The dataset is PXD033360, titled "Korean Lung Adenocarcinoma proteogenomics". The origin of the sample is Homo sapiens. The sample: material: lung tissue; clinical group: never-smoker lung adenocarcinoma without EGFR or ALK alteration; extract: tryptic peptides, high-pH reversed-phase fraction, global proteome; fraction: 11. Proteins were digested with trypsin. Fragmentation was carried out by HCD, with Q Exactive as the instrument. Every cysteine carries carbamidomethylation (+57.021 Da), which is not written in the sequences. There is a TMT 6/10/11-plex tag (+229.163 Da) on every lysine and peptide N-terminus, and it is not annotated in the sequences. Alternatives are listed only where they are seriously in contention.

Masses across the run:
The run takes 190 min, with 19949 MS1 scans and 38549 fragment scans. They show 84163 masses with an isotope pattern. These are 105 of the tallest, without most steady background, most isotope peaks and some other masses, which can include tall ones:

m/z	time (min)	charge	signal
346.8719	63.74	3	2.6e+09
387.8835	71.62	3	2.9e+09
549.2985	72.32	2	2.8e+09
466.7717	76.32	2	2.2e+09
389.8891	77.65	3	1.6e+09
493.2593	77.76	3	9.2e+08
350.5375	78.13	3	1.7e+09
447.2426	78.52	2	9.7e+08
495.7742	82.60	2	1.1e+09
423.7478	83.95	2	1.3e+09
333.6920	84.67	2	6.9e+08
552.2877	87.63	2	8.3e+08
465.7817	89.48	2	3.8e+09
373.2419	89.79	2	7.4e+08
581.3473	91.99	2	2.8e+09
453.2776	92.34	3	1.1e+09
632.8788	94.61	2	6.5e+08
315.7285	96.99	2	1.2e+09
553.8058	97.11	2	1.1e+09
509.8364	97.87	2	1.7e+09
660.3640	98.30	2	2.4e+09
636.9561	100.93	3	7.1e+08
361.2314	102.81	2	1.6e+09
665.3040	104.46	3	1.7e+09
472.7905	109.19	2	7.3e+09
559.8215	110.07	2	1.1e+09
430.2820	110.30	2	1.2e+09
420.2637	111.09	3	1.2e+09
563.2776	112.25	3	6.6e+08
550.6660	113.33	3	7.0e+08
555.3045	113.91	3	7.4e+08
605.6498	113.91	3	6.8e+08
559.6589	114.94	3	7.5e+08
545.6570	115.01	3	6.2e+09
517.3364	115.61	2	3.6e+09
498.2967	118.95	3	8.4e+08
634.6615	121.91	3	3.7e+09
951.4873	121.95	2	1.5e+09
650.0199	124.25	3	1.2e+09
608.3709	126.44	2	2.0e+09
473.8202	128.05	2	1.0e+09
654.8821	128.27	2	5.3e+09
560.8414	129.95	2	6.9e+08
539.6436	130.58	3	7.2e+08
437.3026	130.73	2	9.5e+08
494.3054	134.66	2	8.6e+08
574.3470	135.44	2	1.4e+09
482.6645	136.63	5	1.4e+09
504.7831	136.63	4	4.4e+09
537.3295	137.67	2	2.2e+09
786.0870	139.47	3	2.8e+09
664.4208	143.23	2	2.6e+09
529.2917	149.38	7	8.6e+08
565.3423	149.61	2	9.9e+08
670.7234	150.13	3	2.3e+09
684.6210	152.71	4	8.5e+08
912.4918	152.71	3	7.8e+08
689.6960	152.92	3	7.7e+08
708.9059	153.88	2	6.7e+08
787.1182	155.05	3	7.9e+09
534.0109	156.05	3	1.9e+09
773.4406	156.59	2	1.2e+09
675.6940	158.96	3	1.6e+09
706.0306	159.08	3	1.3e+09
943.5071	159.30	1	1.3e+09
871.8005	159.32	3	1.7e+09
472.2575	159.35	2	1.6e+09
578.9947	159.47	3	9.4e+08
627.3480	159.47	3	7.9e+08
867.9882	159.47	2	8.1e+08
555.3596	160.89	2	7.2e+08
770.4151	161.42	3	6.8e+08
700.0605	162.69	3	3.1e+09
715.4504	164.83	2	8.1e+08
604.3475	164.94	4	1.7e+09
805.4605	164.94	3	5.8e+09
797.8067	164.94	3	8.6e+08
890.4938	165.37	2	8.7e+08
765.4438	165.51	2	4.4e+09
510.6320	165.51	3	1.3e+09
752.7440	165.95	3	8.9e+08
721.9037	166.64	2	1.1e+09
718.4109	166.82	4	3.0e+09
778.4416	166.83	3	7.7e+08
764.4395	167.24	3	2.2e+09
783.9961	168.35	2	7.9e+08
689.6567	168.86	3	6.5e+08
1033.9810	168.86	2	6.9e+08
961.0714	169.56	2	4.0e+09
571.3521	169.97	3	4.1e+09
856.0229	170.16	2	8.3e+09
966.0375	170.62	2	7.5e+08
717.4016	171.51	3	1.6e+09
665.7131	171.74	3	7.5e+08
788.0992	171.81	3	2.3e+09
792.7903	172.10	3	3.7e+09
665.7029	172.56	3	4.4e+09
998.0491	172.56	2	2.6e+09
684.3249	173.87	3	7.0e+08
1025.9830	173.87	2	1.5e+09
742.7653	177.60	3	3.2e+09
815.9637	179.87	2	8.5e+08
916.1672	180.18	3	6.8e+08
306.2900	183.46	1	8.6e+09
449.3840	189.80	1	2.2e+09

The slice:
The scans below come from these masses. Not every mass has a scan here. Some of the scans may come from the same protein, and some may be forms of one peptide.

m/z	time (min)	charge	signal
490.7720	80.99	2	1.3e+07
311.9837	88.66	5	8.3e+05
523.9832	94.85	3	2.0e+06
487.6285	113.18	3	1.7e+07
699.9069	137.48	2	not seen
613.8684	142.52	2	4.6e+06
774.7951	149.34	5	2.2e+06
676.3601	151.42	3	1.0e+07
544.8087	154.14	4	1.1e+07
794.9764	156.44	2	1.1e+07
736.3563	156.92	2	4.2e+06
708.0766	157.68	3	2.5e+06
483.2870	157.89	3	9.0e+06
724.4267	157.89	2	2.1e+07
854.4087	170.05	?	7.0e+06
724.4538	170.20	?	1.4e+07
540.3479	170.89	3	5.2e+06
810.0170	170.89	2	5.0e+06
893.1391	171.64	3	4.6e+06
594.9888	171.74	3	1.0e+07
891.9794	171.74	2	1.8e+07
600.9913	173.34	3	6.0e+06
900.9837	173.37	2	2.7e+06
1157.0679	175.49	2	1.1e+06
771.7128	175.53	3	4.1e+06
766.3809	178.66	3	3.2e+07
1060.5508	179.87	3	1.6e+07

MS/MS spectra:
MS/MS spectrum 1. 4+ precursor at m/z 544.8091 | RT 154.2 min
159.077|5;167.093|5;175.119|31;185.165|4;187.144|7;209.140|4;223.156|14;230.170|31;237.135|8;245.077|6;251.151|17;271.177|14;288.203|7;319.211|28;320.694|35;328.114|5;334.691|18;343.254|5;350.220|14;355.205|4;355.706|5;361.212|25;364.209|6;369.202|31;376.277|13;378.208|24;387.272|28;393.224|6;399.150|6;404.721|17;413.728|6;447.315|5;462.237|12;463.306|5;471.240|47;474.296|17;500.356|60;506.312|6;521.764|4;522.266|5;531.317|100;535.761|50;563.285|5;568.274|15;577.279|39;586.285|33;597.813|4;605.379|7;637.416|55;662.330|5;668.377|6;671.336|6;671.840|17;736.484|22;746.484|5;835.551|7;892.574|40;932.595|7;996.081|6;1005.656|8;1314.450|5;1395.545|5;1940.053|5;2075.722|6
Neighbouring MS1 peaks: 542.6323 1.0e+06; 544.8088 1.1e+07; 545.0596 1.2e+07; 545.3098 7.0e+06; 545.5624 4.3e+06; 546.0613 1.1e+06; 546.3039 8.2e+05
Fragment assignments: 175.119 is y1, 288.203 is y2, 387.272 is y3, 500.356 is y4, 637.416 is y5, 319.211 is y5(2+), 736.484 is y6, 835.551 is y7, 892.574 is y8, 1005.656 is y9, 361.212 is b1, 474.296 is b2, 531.317 is b3, 668.377 is b4, 334.691 is b4(2+), 378.208 is b5(2+), 413.728 is b6(2+), 471.240 is b7(2+), 535.761 is b8(2+), 586.285 is b9(2+), 671.336 is b11(2+), 271.177 is y2-NH3, 369.202 is b5-H2O(2+), 404.721 is b6-H2O(2+), 462.237 is b7-H2O(2+), 577.279 is b9-H2O(2+), 662.330 is b11-H2O(2+), 159.077 is internal-SA, 209.140 is internal-VH-CO, 223.156 is internal-HL-CO, 237.135 is internal-VH, 245.077 is internal-DE, 251.151 is internal-HL, 350.220 is internal-VHL, 393.224 is internal-GVVH, 463.306 is internal-HLVL, 230.170 is intact tag
Sequence: MLGHSADETIGVVHLVLR
Assignment confidence: confident
Could also be: n/a
From: E3 ubiquitin-protein ligase RNF213 (RNF213, Q63HN8)

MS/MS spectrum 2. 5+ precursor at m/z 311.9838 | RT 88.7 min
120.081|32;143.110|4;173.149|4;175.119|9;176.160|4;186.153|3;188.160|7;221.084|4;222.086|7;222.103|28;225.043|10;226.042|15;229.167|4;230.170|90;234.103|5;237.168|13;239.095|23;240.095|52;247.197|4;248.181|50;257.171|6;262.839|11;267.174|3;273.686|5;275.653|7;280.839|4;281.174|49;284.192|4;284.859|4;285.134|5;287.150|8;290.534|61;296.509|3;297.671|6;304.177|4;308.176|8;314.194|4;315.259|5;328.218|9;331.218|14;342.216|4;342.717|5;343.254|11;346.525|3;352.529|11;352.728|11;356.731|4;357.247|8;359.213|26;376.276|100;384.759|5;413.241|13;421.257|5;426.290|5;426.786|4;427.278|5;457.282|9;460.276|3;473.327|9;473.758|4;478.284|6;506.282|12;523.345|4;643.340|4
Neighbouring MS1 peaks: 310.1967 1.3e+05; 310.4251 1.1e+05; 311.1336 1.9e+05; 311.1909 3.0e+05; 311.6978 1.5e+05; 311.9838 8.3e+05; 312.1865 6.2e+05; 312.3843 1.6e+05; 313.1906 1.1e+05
Fragment assignments: 376.276 is y1, 473.327 is y2, 237.168 is y2(2+), 457.282 is y5(2+), 359.213 is b1, 506.282 is b2, 643.340 is b3, 473.758 is b5(2+), 331.218 is a1, 478.284 is a2, 120.081 is immonium F, 230.170 is intact tag
Sequence: EFHFRHPK
Assignment confidence: confident
Could also be: n/a
From: BCL2/adenovirus E1B 19 kDa protein-interacting protein 3-like (BNIP3L, O60238)

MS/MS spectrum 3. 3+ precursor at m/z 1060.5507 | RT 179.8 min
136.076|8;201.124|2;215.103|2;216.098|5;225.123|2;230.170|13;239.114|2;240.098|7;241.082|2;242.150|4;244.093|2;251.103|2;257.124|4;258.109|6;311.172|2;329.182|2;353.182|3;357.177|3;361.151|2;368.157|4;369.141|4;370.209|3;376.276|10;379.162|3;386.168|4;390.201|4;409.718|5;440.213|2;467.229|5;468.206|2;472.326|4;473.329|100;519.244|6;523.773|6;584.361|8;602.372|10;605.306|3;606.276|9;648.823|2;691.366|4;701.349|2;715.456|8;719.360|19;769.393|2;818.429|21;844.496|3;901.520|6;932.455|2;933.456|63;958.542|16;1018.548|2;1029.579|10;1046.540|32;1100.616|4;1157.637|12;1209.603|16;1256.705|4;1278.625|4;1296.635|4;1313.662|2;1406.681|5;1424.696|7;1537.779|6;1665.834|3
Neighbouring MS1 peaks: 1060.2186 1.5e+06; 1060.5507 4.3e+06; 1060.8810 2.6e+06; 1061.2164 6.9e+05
Fragment assignments: 376.276 is y1, 473.329 is y2, 602.372 is y3, 715.456 is y4, 844.496 is y5, 901.520 is y6, 958.542 is y7, 1029.579 is y8, 1100.616 is y9, 1157.637 is y10, 1256.705 is y11, 390.201 is b1, 519.244 is b2, 606.276 is b3, 719.360 is b4, 818.429 is b5, 933.456 is b6, 1046.540 is b7, 1209.603 is b8, 1296.635 is b9, 1424.696 is b10, 1537.779 is b11, 1665.834 is b12, 584.361 is y3-H2O, 701.349 is b4-H2O, 1278.625 is b9-H2O, 1406.681 is b10-H2O, 691.366 is a4, 1018.548 is a7, 201.124 is internal-SL, 215.103 is internal-VD, 216.098 is internal-SQ, 240.098 is internal-QE-H2O, 242.150 is internal-QL, 244.093 is internal-GGE, 251.103 is internal-YS, 257.124 is internal-QQ, 258.109 is internal-QE, 311.172 is internal-SQL-H2O, 329.182 is internal-SQL, 357.177 is internal-QEV, 361.151 is internal-YSQ-H2O, 368.157 is internal-QQE-H2O, 370.209 is internal-QLQ, 379.162 is internal-YSQ, 386.168 is internal-QQE, 136.076 is immonium Y, 230.170 is intact tag
Sequence: CESLVDIYSQLQQEVGAAGGELEPK selected as M+1
Assignment confidence: confident
Could also be: n/a
From: Signal transducer and activator of transcription 6 (STAT6, P42226)

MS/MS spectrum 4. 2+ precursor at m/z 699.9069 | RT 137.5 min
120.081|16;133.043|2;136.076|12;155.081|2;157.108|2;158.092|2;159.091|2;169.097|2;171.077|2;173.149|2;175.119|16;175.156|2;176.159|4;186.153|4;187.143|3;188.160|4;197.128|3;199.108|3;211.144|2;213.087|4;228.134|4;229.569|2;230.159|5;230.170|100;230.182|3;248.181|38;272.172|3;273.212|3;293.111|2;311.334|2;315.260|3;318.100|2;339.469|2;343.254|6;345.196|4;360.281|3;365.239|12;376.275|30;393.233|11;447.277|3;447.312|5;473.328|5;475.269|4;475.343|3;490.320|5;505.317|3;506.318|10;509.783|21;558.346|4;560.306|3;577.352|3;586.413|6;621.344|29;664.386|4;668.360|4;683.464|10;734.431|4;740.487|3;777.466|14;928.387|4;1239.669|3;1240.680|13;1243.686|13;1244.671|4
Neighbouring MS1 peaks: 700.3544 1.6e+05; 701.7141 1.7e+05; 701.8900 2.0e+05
Fragment assignments: 376.275 is y1, 490.320 is y2, 577.352 is y3, 664.386 is y4, 777.466 is y5, 393.233 is b1, 506.318 is b2, 621.344 is b3, 734.431 is b4, 365.239 is a1, 136.076 is immonium Y, 230.170 is intact tag
Sequence: YLDLSSNK selected as M+1
Assignment confidence: confident
Could also be: n/a
From: CCR4-NOT transcription complex subunit 6-like (CNOT6L, Q96LI5) (or a close relative)

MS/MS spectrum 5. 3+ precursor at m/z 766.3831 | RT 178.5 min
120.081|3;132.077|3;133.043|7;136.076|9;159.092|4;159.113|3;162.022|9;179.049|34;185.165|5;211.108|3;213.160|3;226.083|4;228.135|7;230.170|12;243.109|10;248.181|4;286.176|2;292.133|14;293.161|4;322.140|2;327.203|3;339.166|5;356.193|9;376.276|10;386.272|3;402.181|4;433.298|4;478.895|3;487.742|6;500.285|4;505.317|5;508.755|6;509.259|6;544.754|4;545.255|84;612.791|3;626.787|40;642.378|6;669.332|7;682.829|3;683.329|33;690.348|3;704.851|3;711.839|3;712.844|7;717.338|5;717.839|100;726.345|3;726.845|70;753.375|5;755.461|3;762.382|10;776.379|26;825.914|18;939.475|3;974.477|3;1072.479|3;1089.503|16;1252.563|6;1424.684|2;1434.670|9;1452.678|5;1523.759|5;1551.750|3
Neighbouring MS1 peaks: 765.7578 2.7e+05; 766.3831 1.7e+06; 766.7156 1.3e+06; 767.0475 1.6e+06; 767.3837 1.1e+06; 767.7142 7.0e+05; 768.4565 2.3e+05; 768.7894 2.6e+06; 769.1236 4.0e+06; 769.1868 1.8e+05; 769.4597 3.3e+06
Fragment assignments: 179.049 is y1, 292.133 is y2, 386.272 is b1, 974.477 is b6, 487.742 is b6(2+), 1089.503 is b7, 545.255 is b7(2+), 1252.563 is b8, 626.787 is b8(2+), 683.329 is b9(2+), 1452.678 is b10, 726.845 is b10(2+), 1551.750 is b11, 776.379 is b11(2+), 825.914 is b12(2+), 939.475 is b14(2+), 402.181 is y3-H2O, 500.285 is b2-NH3, 1072.479 is b7-NH3, 1434.670 is b10-H2O, 717.839 is b10-H2O(2+), 1424.684 is a10, 1523.759 is a11, 185.165 is internal-VL-CO, 213.160 is internal-VL, 228.135 is internal-LN, 243.109 is internal-NQ, 286.176 is internal-SVV, 327.203 is internal-VLN, 356.193 is internal-LNQ, 133.043 is immonium C(cam), 136.076 is immonium Y, 230.170 is intact tag
Sequence: RMPCAEDYLSVVLNQLC
Assignment confidence: confident
Could also be: n/a
From: Albumin (ALB, P02768)

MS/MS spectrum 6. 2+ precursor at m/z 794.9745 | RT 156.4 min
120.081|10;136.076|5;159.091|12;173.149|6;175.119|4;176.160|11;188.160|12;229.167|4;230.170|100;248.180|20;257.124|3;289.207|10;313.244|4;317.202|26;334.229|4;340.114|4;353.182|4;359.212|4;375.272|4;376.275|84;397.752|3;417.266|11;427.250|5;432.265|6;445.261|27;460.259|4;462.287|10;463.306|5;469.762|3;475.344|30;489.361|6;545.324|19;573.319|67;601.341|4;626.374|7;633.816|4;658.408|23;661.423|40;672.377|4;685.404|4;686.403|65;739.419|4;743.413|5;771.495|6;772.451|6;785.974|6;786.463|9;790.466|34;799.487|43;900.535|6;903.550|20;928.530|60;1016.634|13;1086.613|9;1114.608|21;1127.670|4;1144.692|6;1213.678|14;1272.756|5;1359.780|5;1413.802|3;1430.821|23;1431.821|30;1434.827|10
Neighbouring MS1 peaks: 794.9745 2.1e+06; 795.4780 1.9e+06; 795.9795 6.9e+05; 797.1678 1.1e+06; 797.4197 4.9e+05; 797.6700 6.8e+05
Fragment assignments: 376.275 is y1, 475.344 is y2, 661.423 is y3, 790.466 is y4, 903.550 is y5, 1016.634 is y6, 1144.692 is y7, 1272.756 is y8, 317.202 is b1, 445.261 is b2, 573.319 is b3, 686.403 is b4, 799.487 is b5, 928.530 is b6, 1114.608 is b7, 1213.678 is b8, 772.451 is y4-H2O, 1127.670 is y7-NH3, 427.250 is b2-H2O, 289.207 is a1, 417.266 is a2, 545.324 is a3, 658.408 is a4, 771.495 is a5, 900.535 is a6, 1086.613 is a7, 785.974 is p-H2O(2+), 786.463 is p-NH3(2+), 257.124 is internal-QQ, 159.091 is immonium W, 230.170 is intact tag
Sequence: SQQLIEWVK
Assignment confidence: confident
Could also be: n/a
From: Beta-1,3-galactosyl-O-glycosyl-glycoprotein beta-1,6-N-acetylglucosaminyltransferase 3 (GCNT3, O95395)

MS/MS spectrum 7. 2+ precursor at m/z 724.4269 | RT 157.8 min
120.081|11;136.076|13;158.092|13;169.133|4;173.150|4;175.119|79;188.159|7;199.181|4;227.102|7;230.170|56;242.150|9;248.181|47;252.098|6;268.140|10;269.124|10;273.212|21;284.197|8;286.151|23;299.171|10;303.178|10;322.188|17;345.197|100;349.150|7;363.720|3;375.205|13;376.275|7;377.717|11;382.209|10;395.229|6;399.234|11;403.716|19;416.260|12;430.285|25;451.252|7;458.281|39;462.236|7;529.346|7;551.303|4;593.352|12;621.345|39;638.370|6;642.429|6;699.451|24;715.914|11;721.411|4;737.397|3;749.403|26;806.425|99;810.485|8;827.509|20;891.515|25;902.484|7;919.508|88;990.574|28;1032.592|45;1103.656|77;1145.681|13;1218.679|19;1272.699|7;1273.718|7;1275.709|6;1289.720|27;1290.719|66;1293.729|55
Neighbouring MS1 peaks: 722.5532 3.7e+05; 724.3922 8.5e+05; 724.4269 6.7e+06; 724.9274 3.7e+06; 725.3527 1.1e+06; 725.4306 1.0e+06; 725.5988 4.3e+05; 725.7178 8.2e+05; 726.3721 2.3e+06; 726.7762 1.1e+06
Fragment assignments: 175.119 is y1, 303.178 is y2, 416.260 is y3, 529.346 is y4, 642.429 is y5, 699.451 is y6, 827.509 is y7, 990.574 is y8, 1103.656 is y9, 345.197 is b1, 458.281 is b2, 621.345 is b3, 749.403 is b4, 806.425 is b5, 919.508 is b6, 1032.592 is b7, 1145.681 is b8, 158.092 is y1-NH3, 286.151 is y2-NH3, 399.234 is y3-NH3, 810.485 is y7-NH3, 902.484 is b6-NH3, 430.285 is a2, 593.352 is a3, 721.411 is a4, 891.515 is a6, 715.914 is p-NH3(2+), 242.150 is internal-LQ, 284.197 is internal-GLL, 299.171 is internal-QGL, 349.150 is internal-YQG, 462.236 is internal-LYQG, 136.076 is immonium Y, 230.170 is intact tag
Sequence: DLYQGLLLQR
Assignment confidence: confident
Could also be: n/a
From: E3 ubiquitin-protein ligase RNF213 (RNF213, Q63HN8)

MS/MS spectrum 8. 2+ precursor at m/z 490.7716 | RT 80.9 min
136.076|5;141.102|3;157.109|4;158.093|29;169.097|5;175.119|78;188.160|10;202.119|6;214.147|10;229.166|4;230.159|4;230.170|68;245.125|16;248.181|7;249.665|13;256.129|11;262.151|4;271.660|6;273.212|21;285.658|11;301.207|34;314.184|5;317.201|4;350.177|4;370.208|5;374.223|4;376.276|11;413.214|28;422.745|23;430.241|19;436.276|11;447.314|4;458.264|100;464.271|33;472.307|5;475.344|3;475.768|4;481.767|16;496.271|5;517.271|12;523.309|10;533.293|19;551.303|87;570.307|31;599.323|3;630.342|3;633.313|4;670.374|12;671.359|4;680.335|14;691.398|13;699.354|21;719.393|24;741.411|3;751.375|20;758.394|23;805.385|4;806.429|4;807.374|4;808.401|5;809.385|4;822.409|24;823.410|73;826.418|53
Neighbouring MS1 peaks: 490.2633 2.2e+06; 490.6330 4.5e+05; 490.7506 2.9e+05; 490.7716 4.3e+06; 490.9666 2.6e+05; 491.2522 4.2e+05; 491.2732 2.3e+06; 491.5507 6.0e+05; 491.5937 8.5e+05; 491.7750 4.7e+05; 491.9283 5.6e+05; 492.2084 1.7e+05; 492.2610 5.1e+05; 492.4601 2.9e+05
Fragment assignments: 175.119 is y1, 262.151 is y2, 430.241 is y4, 517.271 is y5, 680.335 is y6, 301.207 is b1, 464.271 is b2, 551.303 is b3, 719.393 is b5, 806.429 is b6, 157.109 is y1-H2O, 158.093 is y1-NH3, 245.125 is y2-NH3, 413.214 is y4-NH3, 533.293 is b3-H2O, 630.342 is b4-H2O, 273.212 is a1, 436.276 is a2, 523.309 is a3, 691.398 is a5, 481.767 is p-H2O(2+), 141.102 is internal-PA-CO, 169.097 is internal-PA, 256.129 is internal-SPA, 136.076 is immonium Y, 230.170 is intact tag
Sequence: AYSPASR
Assignment confidence: probable
Could also be: n/a
From: E3 ubiquitin-protein ligase RNF213 (RNF213, Q63HN8)

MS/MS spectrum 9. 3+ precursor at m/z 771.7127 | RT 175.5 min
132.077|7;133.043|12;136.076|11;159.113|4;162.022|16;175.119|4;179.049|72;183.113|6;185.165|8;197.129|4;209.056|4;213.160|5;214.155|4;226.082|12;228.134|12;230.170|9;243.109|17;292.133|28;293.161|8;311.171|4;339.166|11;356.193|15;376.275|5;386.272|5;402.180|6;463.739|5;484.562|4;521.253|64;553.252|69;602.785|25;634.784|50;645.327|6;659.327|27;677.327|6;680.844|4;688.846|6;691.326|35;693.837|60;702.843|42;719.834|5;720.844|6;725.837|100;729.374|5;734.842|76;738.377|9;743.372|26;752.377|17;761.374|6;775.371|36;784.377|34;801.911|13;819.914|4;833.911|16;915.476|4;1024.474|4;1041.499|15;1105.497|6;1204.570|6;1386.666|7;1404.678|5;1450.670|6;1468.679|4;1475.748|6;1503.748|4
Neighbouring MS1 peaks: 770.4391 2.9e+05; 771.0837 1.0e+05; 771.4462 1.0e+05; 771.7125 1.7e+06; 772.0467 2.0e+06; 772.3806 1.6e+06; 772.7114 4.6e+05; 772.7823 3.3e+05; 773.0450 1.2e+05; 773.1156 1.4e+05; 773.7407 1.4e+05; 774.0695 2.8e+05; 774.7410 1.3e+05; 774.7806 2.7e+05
Relative to scan 5, the neutral mass is about 15.99 Da heavier. Shared peaks include that scan's b1, y1 and y2. Moved by the same mass, divided by the ion's charge: that scan's b7 to 1105.497, b7(2+) to 553.252, b8(2+) to 634.784, b9(2+) to 691.326, b10 to 1468.679.
Fragment assignments: 179.049 is y1, 292.133 is y2, 386.272 is b1, 1105.497 is b7, 553.252 is b7(2+), 634.784 is b8(2+), 691.326 is b9(2+), 1468.679 is b10, 734.842 is b10(2+), 784.377 is b11(2+), 833.911 is b12(2+), 402.180 is y3-H2O, 1041.499 is b7-CH4SO, 1204.570 is b8-CH4SO, 1404.678 is b10-CH4SO, 1450.670 is b10-H2O, 725.837 is b10-H2O(2+), 1503.748 is b11-CH4SO, 775.371 is b11-H2O(2+), 185.165 is internal-VL-CO, 213.160 is internal-VL, 228.134 is internal-LN, 243.109 is internal-NQ, 356.193 is internal-LNQ, 133.043 is immonium C(cam), 136.076 is immonium Y, 230.170 is intact tag
Sequence: RM[Oxidation]PCAEDYLSVVLNQLC
Assignment confidence: probable
Could also be: RMP[Oxidation]CAEDYLSVVLNQLC, unlikely
Localization is not certain.
From: Albumin (ALB, P02768)

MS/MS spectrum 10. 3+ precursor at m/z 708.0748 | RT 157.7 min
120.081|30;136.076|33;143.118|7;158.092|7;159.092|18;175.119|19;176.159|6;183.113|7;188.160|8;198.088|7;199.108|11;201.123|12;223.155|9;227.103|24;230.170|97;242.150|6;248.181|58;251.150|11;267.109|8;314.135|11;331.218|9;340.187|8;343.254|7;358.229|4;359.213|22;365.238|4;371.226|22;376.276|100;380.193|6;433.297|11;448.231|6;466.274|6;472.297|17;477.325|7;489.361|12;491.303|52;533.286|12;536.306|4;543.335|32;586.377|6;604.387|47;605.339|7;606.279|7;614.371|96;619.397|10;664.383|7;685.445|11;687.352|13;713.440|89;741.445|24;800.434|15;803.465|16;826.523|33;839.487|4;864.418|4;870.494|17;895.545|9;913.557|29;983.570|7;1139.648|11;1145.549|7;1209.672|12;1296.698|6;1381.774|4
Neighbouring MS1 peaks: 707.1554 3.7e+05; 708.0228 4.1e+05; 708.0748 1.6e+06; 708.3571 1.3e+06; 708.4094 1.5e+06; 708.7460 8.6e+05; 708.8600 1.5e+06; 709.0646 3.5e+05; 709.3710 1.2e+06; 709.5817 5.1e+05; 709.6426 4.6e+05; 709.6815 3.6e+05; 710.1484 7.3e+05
Fragment assignments: 376.276 is y1, 491.303 is y2, 604.387 is y3, 741.445 is y4, 371.226 is y4(2+), 870.494 is y5, 983.570 is y6, 1209.672 is y8, 605.339 is y8(2+), 1296.698 is y9, 359.213 is b1, 472.297 is b2, 543.335 is b3, 614.371 is b4, 713.440 is b5, 826.523 is b6, 913.557 is b7, 1139.648 is b9, 1381.774 is b11, 586.377 is y3-H2O, 895.545 is b7-H2O, 331.218 is a1, 685.445 is a5, 183.113 is internal-IS-H2O, 199.108 is internal-PE-CO, 201.123 is internal-IS, 223.155 is internal-HL-CO, 227.103 is internal-PE, 242.150 is internal-AAV, 251.150 is internal-HL, 267.109 is internal-EH, 314.135 is internal-SPE, 340.187 is internal-PEL, 380.193 is internal-LEH, 230.170 is intact tag
Sequence: EIAAVISPELEHLDK
Assignment confidence: confident
Could also be: n/a
From: E3 ubiquitin-protein ligase RNF213 (RNF213, Q63HN8)

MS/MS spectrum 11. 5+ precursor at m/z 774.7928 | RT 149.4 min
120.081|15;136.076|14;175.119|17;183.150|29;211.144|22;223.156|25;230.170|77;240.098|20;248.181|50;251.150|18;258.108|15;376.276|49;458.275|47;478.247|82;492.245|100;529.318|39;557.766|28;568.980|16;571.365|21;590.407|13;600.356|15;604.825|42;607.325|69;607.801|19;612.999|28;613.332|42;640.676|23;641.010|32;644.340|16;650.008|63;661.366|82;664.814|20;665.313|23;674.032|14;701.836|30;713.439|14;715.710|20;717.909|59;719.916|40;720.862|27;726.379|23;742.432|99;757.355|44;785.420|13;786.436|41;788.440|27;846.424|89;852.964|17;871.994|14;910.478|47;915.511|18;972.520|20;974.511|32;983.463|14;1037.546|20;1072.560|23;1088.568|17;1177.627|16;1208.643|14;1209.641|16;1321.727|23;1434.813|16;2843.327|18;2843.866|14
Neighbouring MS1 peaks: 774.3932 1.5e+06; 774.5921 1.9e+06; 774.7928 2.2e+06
Fragment assignments: 376.276 is y1, 1208.643 is y8, 604.825 is y8(2+), 1321.727 is y9, 661.366 is y9(2+), 1434.813 is y10, 717.909 is y10(2+), 786.436 is y11(2+), 972.520 is y15(2+), 1072.560 is y17(2+), 1177.627 is y19(2+), 785.420 is y19(3+), 571.365 is b3, 846.424 is b5, 492.245 is b6(2+), 557.766 is b7(2+), 664.814 is b9(2+), 757.355 is b11(2+), 136.076 is immonium Y, 230.170 is intact tag, 665.313 is b9(2+) M+1, 1209.641 is y8 M+1
Sequence: EVLCDHMVDGQPLAEDSGLHIIAACNPYRK selected as M+3
Assignment confidence: probable
Could also be: n/a
From: E3 ubiquitin-protein ligase RNF213 (RNF213, Q63HN8)

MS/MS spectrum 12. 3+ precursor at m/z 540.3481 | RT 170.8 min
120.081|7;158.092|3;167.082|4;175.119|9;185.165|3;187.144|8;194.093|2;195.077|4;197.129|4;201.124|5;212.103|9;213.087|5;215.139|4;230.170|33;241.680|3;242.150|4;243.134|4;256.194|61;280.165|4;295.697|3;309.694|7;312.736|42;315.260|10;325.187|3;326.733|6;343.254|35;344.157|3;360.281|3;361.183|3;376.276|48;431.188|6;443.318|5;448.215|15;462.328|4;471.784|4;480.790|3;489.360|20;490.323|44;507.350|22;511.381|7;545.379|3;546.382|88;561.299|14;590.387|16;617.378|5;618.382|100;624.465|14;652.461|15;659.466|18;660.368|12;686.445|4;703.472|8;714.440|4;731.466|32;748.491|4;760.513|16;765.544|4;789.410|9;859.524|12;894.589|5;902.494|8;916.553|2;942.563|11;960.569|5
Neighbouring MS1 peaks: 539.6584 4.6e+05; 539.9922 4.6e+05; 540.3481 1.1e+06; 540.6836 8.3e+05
Fragment assignments: 376.276 is y1, 489.360 is y2, 546.382 is y3, 659.466 is y4, 760.513 is y5, 343.254 is b1, 490.323 is b2, 618.382 is b3, 731.466 is b4, 859.524 is b5, 960.569 is b6, 714.440 is b4-NH3, 942.563 is b6-H2O, 315.260 is a1, 462.328 is a2, 590.387 is a3, 703.472 is a4, 187.144 is internal-TL-CO, 197.129 is internal-TL-H2O, 215.139 is internal-TL, 242.150 is internal-QL, 120.081 is immonium F, 230.170 is intact tag
Sequence: LFQLQTLGLK
Assignment confidence: confident
Could also be: n/a
From: CCR4-NOT transcription complex subunit 6-like (CNOT6L, Q96LI5) (or a close relative)

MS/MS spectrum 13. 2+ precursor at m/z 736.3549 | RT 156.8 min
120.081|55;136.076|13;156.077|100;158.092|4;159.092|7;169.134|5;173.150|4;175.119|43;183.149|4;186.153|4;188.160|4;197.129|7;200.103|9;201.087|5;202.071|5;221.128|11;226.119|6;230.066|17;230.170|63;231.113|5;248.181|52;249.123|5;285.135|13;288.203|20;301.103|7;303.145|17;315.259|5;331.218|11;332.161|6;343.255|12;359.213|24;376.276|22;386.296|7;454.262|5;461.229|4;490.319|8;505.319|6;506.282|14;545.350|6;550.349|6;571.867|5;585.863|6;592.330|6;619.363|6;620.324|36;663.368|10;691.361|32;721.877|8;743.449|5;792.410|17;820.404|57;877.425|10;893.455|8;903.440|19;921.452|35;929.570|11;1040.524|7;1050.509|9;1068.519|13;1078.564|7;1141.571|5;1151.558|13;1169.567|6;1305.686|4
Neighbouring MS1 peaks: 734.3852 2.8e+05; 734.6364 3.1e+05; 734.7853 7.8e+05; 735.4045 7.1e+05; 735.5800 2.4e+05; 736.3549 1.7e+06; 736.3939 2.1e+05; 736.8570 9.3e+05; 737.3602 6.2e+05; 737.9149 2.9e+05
Fragment assignments: 156.077 is y1, 303.145 is y2, 359.213 is b1, 506.282 is b2, 620.324 is b3, 691.361 is b4, 820.404 is b5, 921.452 is b6, 1068.519 is b7, 1169.567 is b8, 285.135 is y2-H2O, 903.440 is b6-H2O, 1050.509 is b7-H2O, 1151.558 is b8-H2O, 331.218 is a1, 592.330 is a3, 663.368 is a4, 792.410 is a5, 893.455 is a6, 1040.524 is a7, 1141.571 is a8, 201.087 is internal-AE, 221.128 is internal-TF-CO, 231.113 is internal-TF-H2O, 249.123 is internal-TF, 120.081 is immonium F, 230.170 is intact tag
Sequence: EFNAETFTFH
Assignment confidence: confident
Could also be: n/a
From: Albumin (ALB, P02768)

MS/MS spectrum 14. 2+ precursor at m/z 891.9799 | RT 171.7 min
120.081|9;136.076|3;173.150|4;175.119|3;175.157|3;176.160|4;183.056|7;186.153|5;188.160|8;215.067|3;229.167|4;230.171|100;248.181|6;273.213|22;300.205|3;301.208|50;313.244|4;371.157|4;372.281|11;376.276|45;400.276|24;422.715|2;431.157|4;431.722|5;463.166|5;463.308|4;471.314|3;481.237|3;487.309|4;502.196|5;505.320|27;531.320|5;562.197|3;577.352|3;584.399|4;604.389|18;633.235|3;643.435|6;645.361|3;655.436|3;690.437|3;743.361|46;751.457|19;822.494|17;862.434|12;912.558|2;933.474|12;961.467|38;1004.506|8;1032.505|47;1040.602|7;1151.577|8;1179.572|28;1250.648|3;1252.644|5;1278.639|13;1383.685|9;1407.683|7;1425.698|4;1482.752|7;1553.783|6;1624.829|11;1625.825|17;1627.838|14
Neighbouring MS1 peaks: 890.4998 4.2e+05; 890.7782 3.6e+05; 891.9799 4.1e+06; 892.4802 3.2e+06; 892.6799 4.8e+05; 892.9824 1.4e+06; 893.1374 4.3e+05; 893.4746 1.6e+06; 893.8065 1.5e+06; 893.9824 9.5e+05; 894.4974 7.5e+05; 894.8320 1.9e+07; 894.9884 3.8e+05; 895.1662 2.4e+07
Fragment assignments: 376.276 is y1, 505.320 is y2, 604.389 is y3, 751.457 is y4, 822.494 is y5, 1040.602 is y7, 1252.644 is y9, 1383.685 is y10, 1482.752 is y11, 301.208 is b1, 400.276 is b2, 531.320 is b3, 743.361 is b5, 961.467 is b7, 1032.505 is b8, 1179.572 is b9, 1278.639 is b10, 1407.683 is b11, 487.309 is y2-H2O, 273.213 is a1, 372.281 is a2, 933.474 is a7, 1004.506 is a8, 1151.577 is a9, 1250.648 is a10, 431.157 is internal-D[Dehydrated]DFA, 120.081 is immonium F, 230.171 is intact tag
Sequence: AVMD[Dehydrated]DFAAFVEK
Assignment confidence: possible
Could also be: AVMDD[Dehydrated]FAAFVEK, possible
Localization is not certain.
From: Albumin (ALB, P02768)

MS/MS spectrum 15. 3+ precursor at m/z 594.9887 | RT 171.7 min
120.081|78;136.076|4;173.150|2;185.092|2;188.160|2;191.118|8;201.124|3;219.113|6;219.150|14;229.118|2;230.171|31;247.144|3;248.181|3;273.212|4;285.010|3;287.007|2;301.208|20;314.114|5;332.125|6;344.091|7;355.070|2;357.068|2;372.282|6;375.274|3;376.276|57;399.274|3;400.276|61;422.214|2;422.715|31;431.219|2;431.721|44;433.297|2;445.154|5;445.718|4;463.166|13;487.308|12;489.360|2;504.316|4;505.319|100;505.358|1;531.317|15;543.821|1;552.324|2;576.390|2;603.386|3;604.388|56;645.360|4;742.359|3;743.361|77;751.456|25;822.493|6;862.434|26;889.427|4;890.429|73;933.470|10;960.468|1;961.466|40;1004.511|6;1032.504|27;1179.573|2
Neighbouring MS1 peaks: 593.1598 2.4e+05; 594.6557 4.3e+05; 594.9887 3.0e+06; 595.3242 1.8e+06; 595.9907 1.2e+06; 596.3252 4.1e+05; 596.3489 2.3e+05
Fragment assignments: 376.276 is y1, 505.319 is y2, 604.388 is y3, 751.456 is y4, 822.493 is y5, 301.208 is b1, 400.276 is b2, 531.317 is b3, 743.361 is b5, 890.429 is b6, 961.466 is b7, 1032.504 is b8, 1179.573 is b9, 487.308 is y2-H2O, 273.212 is a1, 372.282 is a2, 862.434 is a6, 933.470 is a7, 1004.511 is a8, 191.118 is internal-FA-CO, 201.124 is internal-VE-CO, 219.113 is internal-FA, 219.150 is internal-FV-CO, 229.118 is internal-VE, 247.144 is internal-FV, 344.091 is internal-MD[Dehydrated]D, 120.081 is immonium F, 230.171 is intact tag
Sequence: AVMD[Dehydrated]DFAAFVEK
Assignment confidence: possible
Could also be: AVMDD[Dehydrated]FAAFVEK, possible
Localization is not certain.
From: Albumin (ALB, P02768)

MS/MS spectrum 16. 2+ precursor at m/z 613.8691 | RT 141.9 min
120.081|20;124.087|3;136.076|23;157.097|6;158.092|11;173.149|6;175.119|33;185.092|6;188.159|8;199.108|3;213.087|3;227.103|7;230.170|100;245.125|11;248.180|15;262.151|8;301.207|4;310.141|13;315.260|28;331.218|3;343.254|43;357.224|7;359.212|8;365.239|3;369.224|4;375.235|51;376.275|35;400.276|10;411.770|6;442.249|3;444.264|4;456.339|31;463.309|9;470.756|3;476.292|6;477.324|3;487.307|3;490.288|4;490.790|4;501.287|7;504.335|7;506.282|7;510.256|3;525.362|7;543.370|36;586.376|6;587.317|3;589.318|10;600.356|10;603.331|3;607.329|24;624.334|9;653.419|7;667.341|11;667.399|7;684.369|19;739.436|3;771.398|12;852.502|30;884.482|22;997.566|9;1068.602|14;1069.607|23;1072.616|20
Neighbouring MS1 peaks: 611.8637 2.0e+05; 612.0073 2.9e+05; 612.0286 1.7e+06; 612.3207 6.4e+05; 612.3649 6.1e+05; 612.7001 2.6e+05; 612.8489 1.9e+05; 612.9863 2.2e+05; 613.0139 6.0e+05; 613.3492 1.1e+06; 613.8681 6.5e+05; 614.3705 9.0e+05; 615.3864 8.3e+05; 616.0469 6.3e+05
Fragment assignments: 175.119 is y1, 262.151 is y2, 375.235 is y3, 587.317 is y5, 684.369 is y6, 771.398 is y7, 884.482 is y8, 343.254 is b1, 456.339 is b2, 543.370 is b3, 852.502 is b6, 158.092 is y1-NH3, 245.125 is y2-NH3, 357.224 is y3-H2O, 667.341 is y6-NH3, 525.362 is b3-H2O, 315.260 is a1, 157.097 is internal-SP-CO, 185.092 is internal-SP, 213.087 is internal-PD, 310.141 is internal-PPD, 510.256 is internal-PPDIS, 230.170 is intact tag
Sequence: ILSPPDISR
Assignment confidence: confident
Could also be: n/a
From: E3 ubiquitin-protein ligase RNF213 (RNF213, Q63HN8)

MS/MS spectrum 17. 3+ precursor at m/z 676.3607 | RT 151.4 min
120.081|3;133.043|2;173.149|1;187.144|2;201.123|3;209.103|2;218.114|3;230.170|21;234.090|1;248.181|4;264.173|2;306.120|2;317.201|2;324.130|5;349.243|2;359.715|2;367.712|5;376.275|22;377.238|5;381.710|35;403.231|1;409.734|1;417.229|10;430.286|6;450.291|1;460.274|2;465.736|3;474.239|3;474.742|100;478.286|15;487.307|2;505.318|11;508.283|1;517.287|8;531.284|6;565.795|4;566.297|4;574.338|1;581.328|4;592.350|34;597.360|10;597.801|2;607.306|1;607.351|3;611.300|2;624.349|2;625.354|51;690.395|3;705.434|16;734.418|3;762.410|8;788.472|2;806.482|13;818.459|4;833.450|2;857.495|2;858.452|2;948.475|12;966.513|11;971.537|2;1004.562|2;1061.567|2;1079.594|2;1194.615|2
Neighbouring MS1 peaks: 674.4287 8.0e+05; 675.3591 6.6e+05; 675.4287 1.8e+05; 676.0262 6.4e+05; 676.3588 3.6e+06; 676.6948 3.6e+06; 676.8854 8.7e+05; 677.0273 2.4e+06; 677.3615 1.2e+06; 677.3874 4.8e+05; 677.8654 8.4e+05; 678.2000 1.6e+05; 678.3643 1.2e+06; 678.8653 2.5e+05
Fragment assignments: 376.275 is y1, 505.318 is y2, 592.350 is y3, 705.434 is y4, 806.482 is y5, 966.513 is y6, 1079.594 is y7, 1194.615 is y8, 377.238 is b1, 478.286 is b2, 625.354 is b3, 762.410 is b4, 381.710 is b4(2+), 833.450 is b5, 417.229 is b5(2+), 948.475 is b6, 474.742 is b6(2+), 1061.567 is b7, 531.284 is b7(2+), 611.300 is b8(2+), 487.307 is y2-H2O, 574.338 is y3-H2O, 788.472 is y5-H2O, 460.274 is b2-H2O, 465.736 is b6-H2O(2+), 349.243 is a1, 450.291 is a2, 597.360 is a3, 734.418 is a4, 201.123 is internal-LS, 209.103 is internal-HA, 324.130 is internal-HAD, 120.081 is immonium F, 133.043 is immonium C(cam), 230.170 is intact tag
Sequence: FTFHADICTLSEK
Assignment confidence: confident
Could also be: n/a
From: Albumin (ALB, P02768)

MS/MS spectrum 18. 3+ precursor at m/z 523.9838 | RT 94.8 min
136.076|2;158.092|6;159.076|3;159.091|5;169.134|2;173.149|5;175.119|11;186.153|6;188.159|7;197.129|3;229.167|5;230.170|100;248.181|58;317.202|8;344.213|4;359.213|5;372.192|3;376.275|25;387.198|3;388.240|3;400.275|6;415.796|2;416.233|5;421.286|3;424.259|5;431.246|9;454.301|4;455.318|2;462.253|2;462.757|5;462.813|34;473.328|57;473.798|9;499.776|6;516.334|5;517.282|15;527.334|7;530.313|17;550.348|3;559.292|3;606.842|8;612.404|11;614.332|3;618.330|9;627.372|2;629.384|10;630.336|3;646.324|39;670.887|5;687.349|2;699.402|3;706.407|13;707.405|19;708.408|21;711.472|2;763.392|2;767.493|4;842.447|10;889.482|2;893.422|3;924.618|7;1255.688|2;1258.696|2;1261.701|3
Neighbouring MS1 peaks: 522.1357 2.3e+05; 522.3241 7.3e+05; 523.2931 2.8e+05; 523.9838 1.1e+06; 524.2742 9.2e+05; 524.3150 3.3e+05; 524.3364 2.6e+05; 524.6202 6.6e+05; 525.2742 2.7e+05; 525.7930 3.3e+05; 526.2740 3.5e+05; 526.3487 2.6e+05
Fragment assignments: 376.275 is y1, 473.328 is y2, 924.618 is y6, 462.813 is y6(2+), 527.334 is y7(2+), 627.372 is y9(2+), 317.202 is b1, 388.240 is b2, 517.282 is b3, 646.324 is b4, 842.447 is b6, 455.318 is y2-H2O, 612.404 is y3-NH3, 711.472 is y4-NH3, 454.301 is y6-NH3(2+), 618.330 is a4, 230.170 is intact tag
Sequence: SAEEPVVRPK
Assignment confidence: confident
Could also be: n/a
From: E3 ubiquitin-protein ligase Praja-1 (PJA1, Q8NG27)

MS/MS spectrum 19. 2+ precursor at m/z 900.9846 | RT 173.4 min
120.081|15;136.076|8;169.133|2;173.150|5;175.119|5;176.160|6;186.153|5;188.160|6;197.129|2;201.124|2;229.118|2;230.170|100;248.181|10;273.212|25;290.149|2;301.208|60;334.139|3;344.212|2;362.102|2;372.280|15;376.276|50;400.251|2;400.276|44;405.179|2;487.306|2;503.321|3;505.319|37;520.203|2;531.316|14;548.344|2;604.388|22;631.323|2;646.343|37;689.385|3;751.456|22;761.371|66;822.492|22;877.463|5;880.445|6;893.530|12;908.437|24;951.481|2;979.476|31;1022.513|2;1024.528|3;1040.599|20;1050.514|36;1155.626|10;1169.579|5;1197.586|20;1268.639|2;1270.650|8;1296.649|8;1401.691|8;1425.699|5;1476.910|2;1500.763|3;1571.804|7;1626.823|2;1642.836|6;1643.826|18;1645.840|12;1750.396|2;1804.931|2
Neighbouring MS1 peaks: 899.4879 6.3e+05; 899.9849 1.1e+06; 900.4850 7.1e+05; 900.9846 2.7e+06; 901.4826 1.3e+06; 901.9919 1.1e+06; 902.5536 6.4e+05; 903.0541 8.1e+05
Fragment assignments: 376.276 is y1, 505.319 is y2, 604.388 is y3, 751.456 is y4, 822.492 is y5, 893.530 is y6, 1040.599 is y7, 1155.626 is y8, 1270.650 is y9, 1401.691 is y10, 1500.763 is y11, 301.208 is b1, 400.276 is b2, 531.316 is b3, 646.343 is b4, 761.371 is b5, 908.437 is b6, 979.476 is b7, 1050.514 is b8, 1197.586 is b9, 1296.649 is b10, 1425.699 is b11, 487.306 is y2-H2O, 273.212 is a1, 372.280 is a2, 503.321 is a3, 880.445 is a6, 951.481 is a7, 1022.513 is a8, 201.124 is internal-VE-CO, 229.118 is internal-VE, 290.149 is internal-FAA, 334.139 is internal-DFA, 362.102 is internal-MDD, 405.179 is internal-DFAA, 120.081 is immonium F, 230.170 is intact tag
Sequence: AVMDDFAAFVEK
Assignment confidence: confident
Could also be: n/a
From: Albumin (ALB, P02768)

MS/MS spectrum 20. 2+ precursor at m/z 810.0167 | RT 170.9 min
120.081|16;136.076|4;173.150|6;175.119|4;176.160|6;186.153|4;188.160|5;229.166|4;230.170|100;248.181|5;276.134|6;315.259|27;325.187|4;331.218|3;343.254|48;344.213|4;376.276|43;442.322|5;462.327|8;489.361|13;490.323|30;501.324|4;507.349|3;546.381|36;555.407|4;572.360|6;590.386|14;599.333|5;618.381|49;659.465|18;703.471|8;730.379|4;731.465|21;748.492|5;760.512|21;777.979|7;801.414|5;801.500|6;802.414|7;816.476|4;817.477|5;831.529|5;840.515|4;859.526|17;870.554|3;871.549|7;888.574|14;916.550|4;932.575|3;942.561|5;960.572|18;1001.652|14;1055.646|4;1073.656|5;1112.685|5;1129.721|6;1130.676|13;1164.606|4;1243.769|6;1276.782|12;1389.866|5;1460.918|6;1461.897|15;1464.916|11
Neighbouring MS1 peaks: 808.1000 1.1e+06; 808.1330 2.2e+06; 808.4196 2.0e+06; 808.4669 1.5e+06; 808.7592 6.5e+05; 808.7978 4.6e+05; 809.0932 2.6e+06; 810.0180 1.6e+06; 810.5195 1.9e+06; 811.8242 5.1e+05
Same neutral mass as scan 12, at another charge and at about the same time. The peaks in common include that scan's b4, b5, b6, y1, y2, y3, y4 and y5.
Fragment assignments: 376.276 is y1, 489.361 is y2, 546.381 is y3, 659.465 is y4, 760.512 is y5, 888.574 is y6, 1001.652 is y7, 1129.721 is y8, 1276.782 is y9, 343.254 is b1, 490.323 is b2, 618.381 is b3, 731.465 is b4, 859.526 is b5, 960.572 is b6, 1073.656 is b7, 1130.676 is b8, 1243.769 is b9, 870.554 is y6-H2O, 871.549 is y6-NH3, 942.561 is b6-H2O, 1055.646 is b7-H2O, 315.259 is a1, 462.327 is a2, 590.386 is a3, 703.471 is a4, 831.529 is a5, 932.575 is a6, 801.500 is p-NH3(2+), 276.134 is internal-FQ, 120.081 is immonium F, 230.170 is intact tag
Sequence: LFQLQTLGLK
Assignment confidence: confident
Could also be: n/a
From: CCR4-NOT transcription complex subunit 6-like (CNOT6L, Q96LI5) (or a close relative)

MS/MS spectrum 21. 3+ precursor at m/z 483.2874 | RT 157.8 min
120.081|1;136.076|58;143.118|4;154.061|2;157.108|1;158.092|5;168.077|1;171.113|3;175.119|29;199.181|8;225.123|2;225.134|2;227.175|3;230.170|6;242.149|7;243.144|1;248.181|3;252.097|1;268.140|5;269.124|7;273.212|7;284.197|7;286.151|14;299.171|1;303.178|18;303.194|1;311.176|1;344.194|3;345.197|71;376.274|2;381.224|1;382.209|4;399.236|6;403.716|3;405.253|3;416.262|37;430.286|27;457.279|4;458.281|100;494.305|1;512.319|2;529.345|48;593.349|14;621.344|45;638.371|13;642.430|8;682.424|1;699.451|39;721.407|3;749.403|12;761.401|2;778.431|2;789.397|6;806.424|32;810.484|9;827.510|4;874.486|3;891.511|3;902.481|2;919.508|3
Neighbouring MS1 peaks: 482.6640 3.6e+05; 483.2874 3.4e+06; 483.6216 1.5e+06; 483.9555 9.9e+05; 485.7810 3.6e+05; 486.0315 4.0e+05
Same neutral mass as scan 7, in a different charge state and at about the same time. The peaks in common include that scan's b6, y1, y2, y3, y4, y5, y6 and y7.
Fragment assignments: 175.119 is y1, 303.178 is y2, 416.262 is y3, 529.345 is y4, 642.430 is y5, 699.451 is y6, 827.510 is y7, 345.197 is b1, 458.281 is b2, 621.344 is b3, 749.403 is b4, 806.424 is b5, 919.508 is b6, 157.108 is y1-H2O, 158.092 is y1-NH3, 286.151 is y2-NH3, 399.236 is y3-NH3, 512.319 is y4-NH3, 682.424 is y6-NH3, 810.484 is y7-NH3, 789.397 is b5-NH3, 902.481 is b6-NH3, 430.286 is a2, 593.349 is a3, 721.407 is a4, 778.431 is a5, 891.511 is a6, 143.118 is internal-GL-CO, 171.113 is internal-GL, 199.181 is internal-LL-CO, 227.175 is internal-LL, 242.149 is internal-LQ, 284.197 is internal-GLL, 299.171 is internal-QGL, 136.076 is immonium Y, 230.170 is intact tag
Sequence: DLYQGLLLQR
Assignment confidence: confident
Could also be: n/a
From: E3 ubiquitin-protein ligase RNF213 (RNF213, Q63HN8)

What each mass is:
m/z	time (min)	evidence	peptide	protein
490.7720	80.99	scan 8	AYSPASR	RNF213
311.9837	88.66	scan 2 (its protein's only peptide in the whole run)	EFHFRHPK	BNIP3L (rests on one peptide)
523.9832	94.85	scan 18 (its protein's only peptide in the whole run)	SAEEPVVRPK	PJA1 (rests on one peptide)
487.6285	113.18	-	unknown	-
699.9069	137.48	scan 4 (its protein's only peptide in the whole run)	YLDLSSNK selected as M+1	CNOT6L (or a close relative) (rests on one peptide)
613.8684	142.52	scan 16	ILSPPDISR	RNF213
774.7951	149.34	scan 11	EVLCDHMVDGQPLAEDSGLHIIAACNPYRK selected as M+3	RNF213
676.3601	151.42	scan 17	FTFHADICTLSEK	ALB
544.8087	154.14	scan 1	MLGHSADETIGVVHLVLR	RNF213
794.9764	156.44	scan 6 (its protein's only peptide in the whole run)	SQQLIEWVK	GCNT3 (rests on one peptide)
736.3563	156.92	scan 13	EFNAETFTFH	ALB
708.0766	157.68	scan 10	EIAAVISPELEHLDK	RNF213
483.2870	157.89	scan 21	DLYQGLLLQR	RNF213
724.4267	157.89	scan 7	DLYQGLLLQR	RNF213
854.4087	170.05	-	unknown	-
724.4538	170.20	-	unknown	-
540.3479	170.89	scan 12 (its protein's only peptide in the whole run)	LFQLQTLGLK	CNOT6L (or a close relative) (rests on one peptide)
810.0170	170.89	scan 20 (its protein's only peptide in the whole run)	LFQLQTLGLK	CNOT6L (or a close relative) (rests on one peptide)
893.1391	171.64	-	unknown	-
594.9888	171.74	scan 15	AVMD[Dehydrated]DFAAFVEK (site uncertain)	ALB
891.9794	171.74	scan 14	AVMD[Dehydrated]DFAAFVEK (site uncertain)	ALB
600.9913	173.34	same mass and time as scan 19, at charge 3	AVMDDFAAFVEK	ALB
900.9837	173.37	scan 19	AVMDDFAAFVEK	ALB
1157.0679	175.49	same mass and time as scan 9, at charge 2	RM[Oxidation]PCAEDYLSVVLNQLC (site uncertain)	ALB
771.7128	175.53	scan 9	RM[Oxidation]PCAEDYLSVVLNQLC (site uncertain)	ALB
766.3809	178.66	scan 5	RMPCAEDYLSVVLNQLC	ALB
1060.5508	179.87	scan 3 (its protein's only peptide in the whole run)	CESLVDIYSQLQQEVGAAGGELEPK selected as M+1	STAT6 (rests on one peptide)

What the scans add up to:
- Scans 1, 7, 8, 10, 11, 16 and 21: 6 peptides of E3 ubiquitin-protein ligase RNF213 (RNF213, Q63HN8). These scans cover residues 2349-2358, 2500-2529, 4207-4213, 4409-4417, 4630-4647 and 4680-4694 of its 5207 residues.
- Scans 4, 12 and 20: 2 peptides of CCR4-NOT transcription complex subunit 6-like (CNOT6L, Q96LI5). These scans cover residues 83-90 and 124-133 of its 555 residues. Each could also come from a close relative.
- Scans 5, 9, 13, 14, 15, 17 and 19: 4 peptides of Albumin (ALB, P02768). These scans cover residues 469-485, 525-543 and 570-581 of its 609 residues.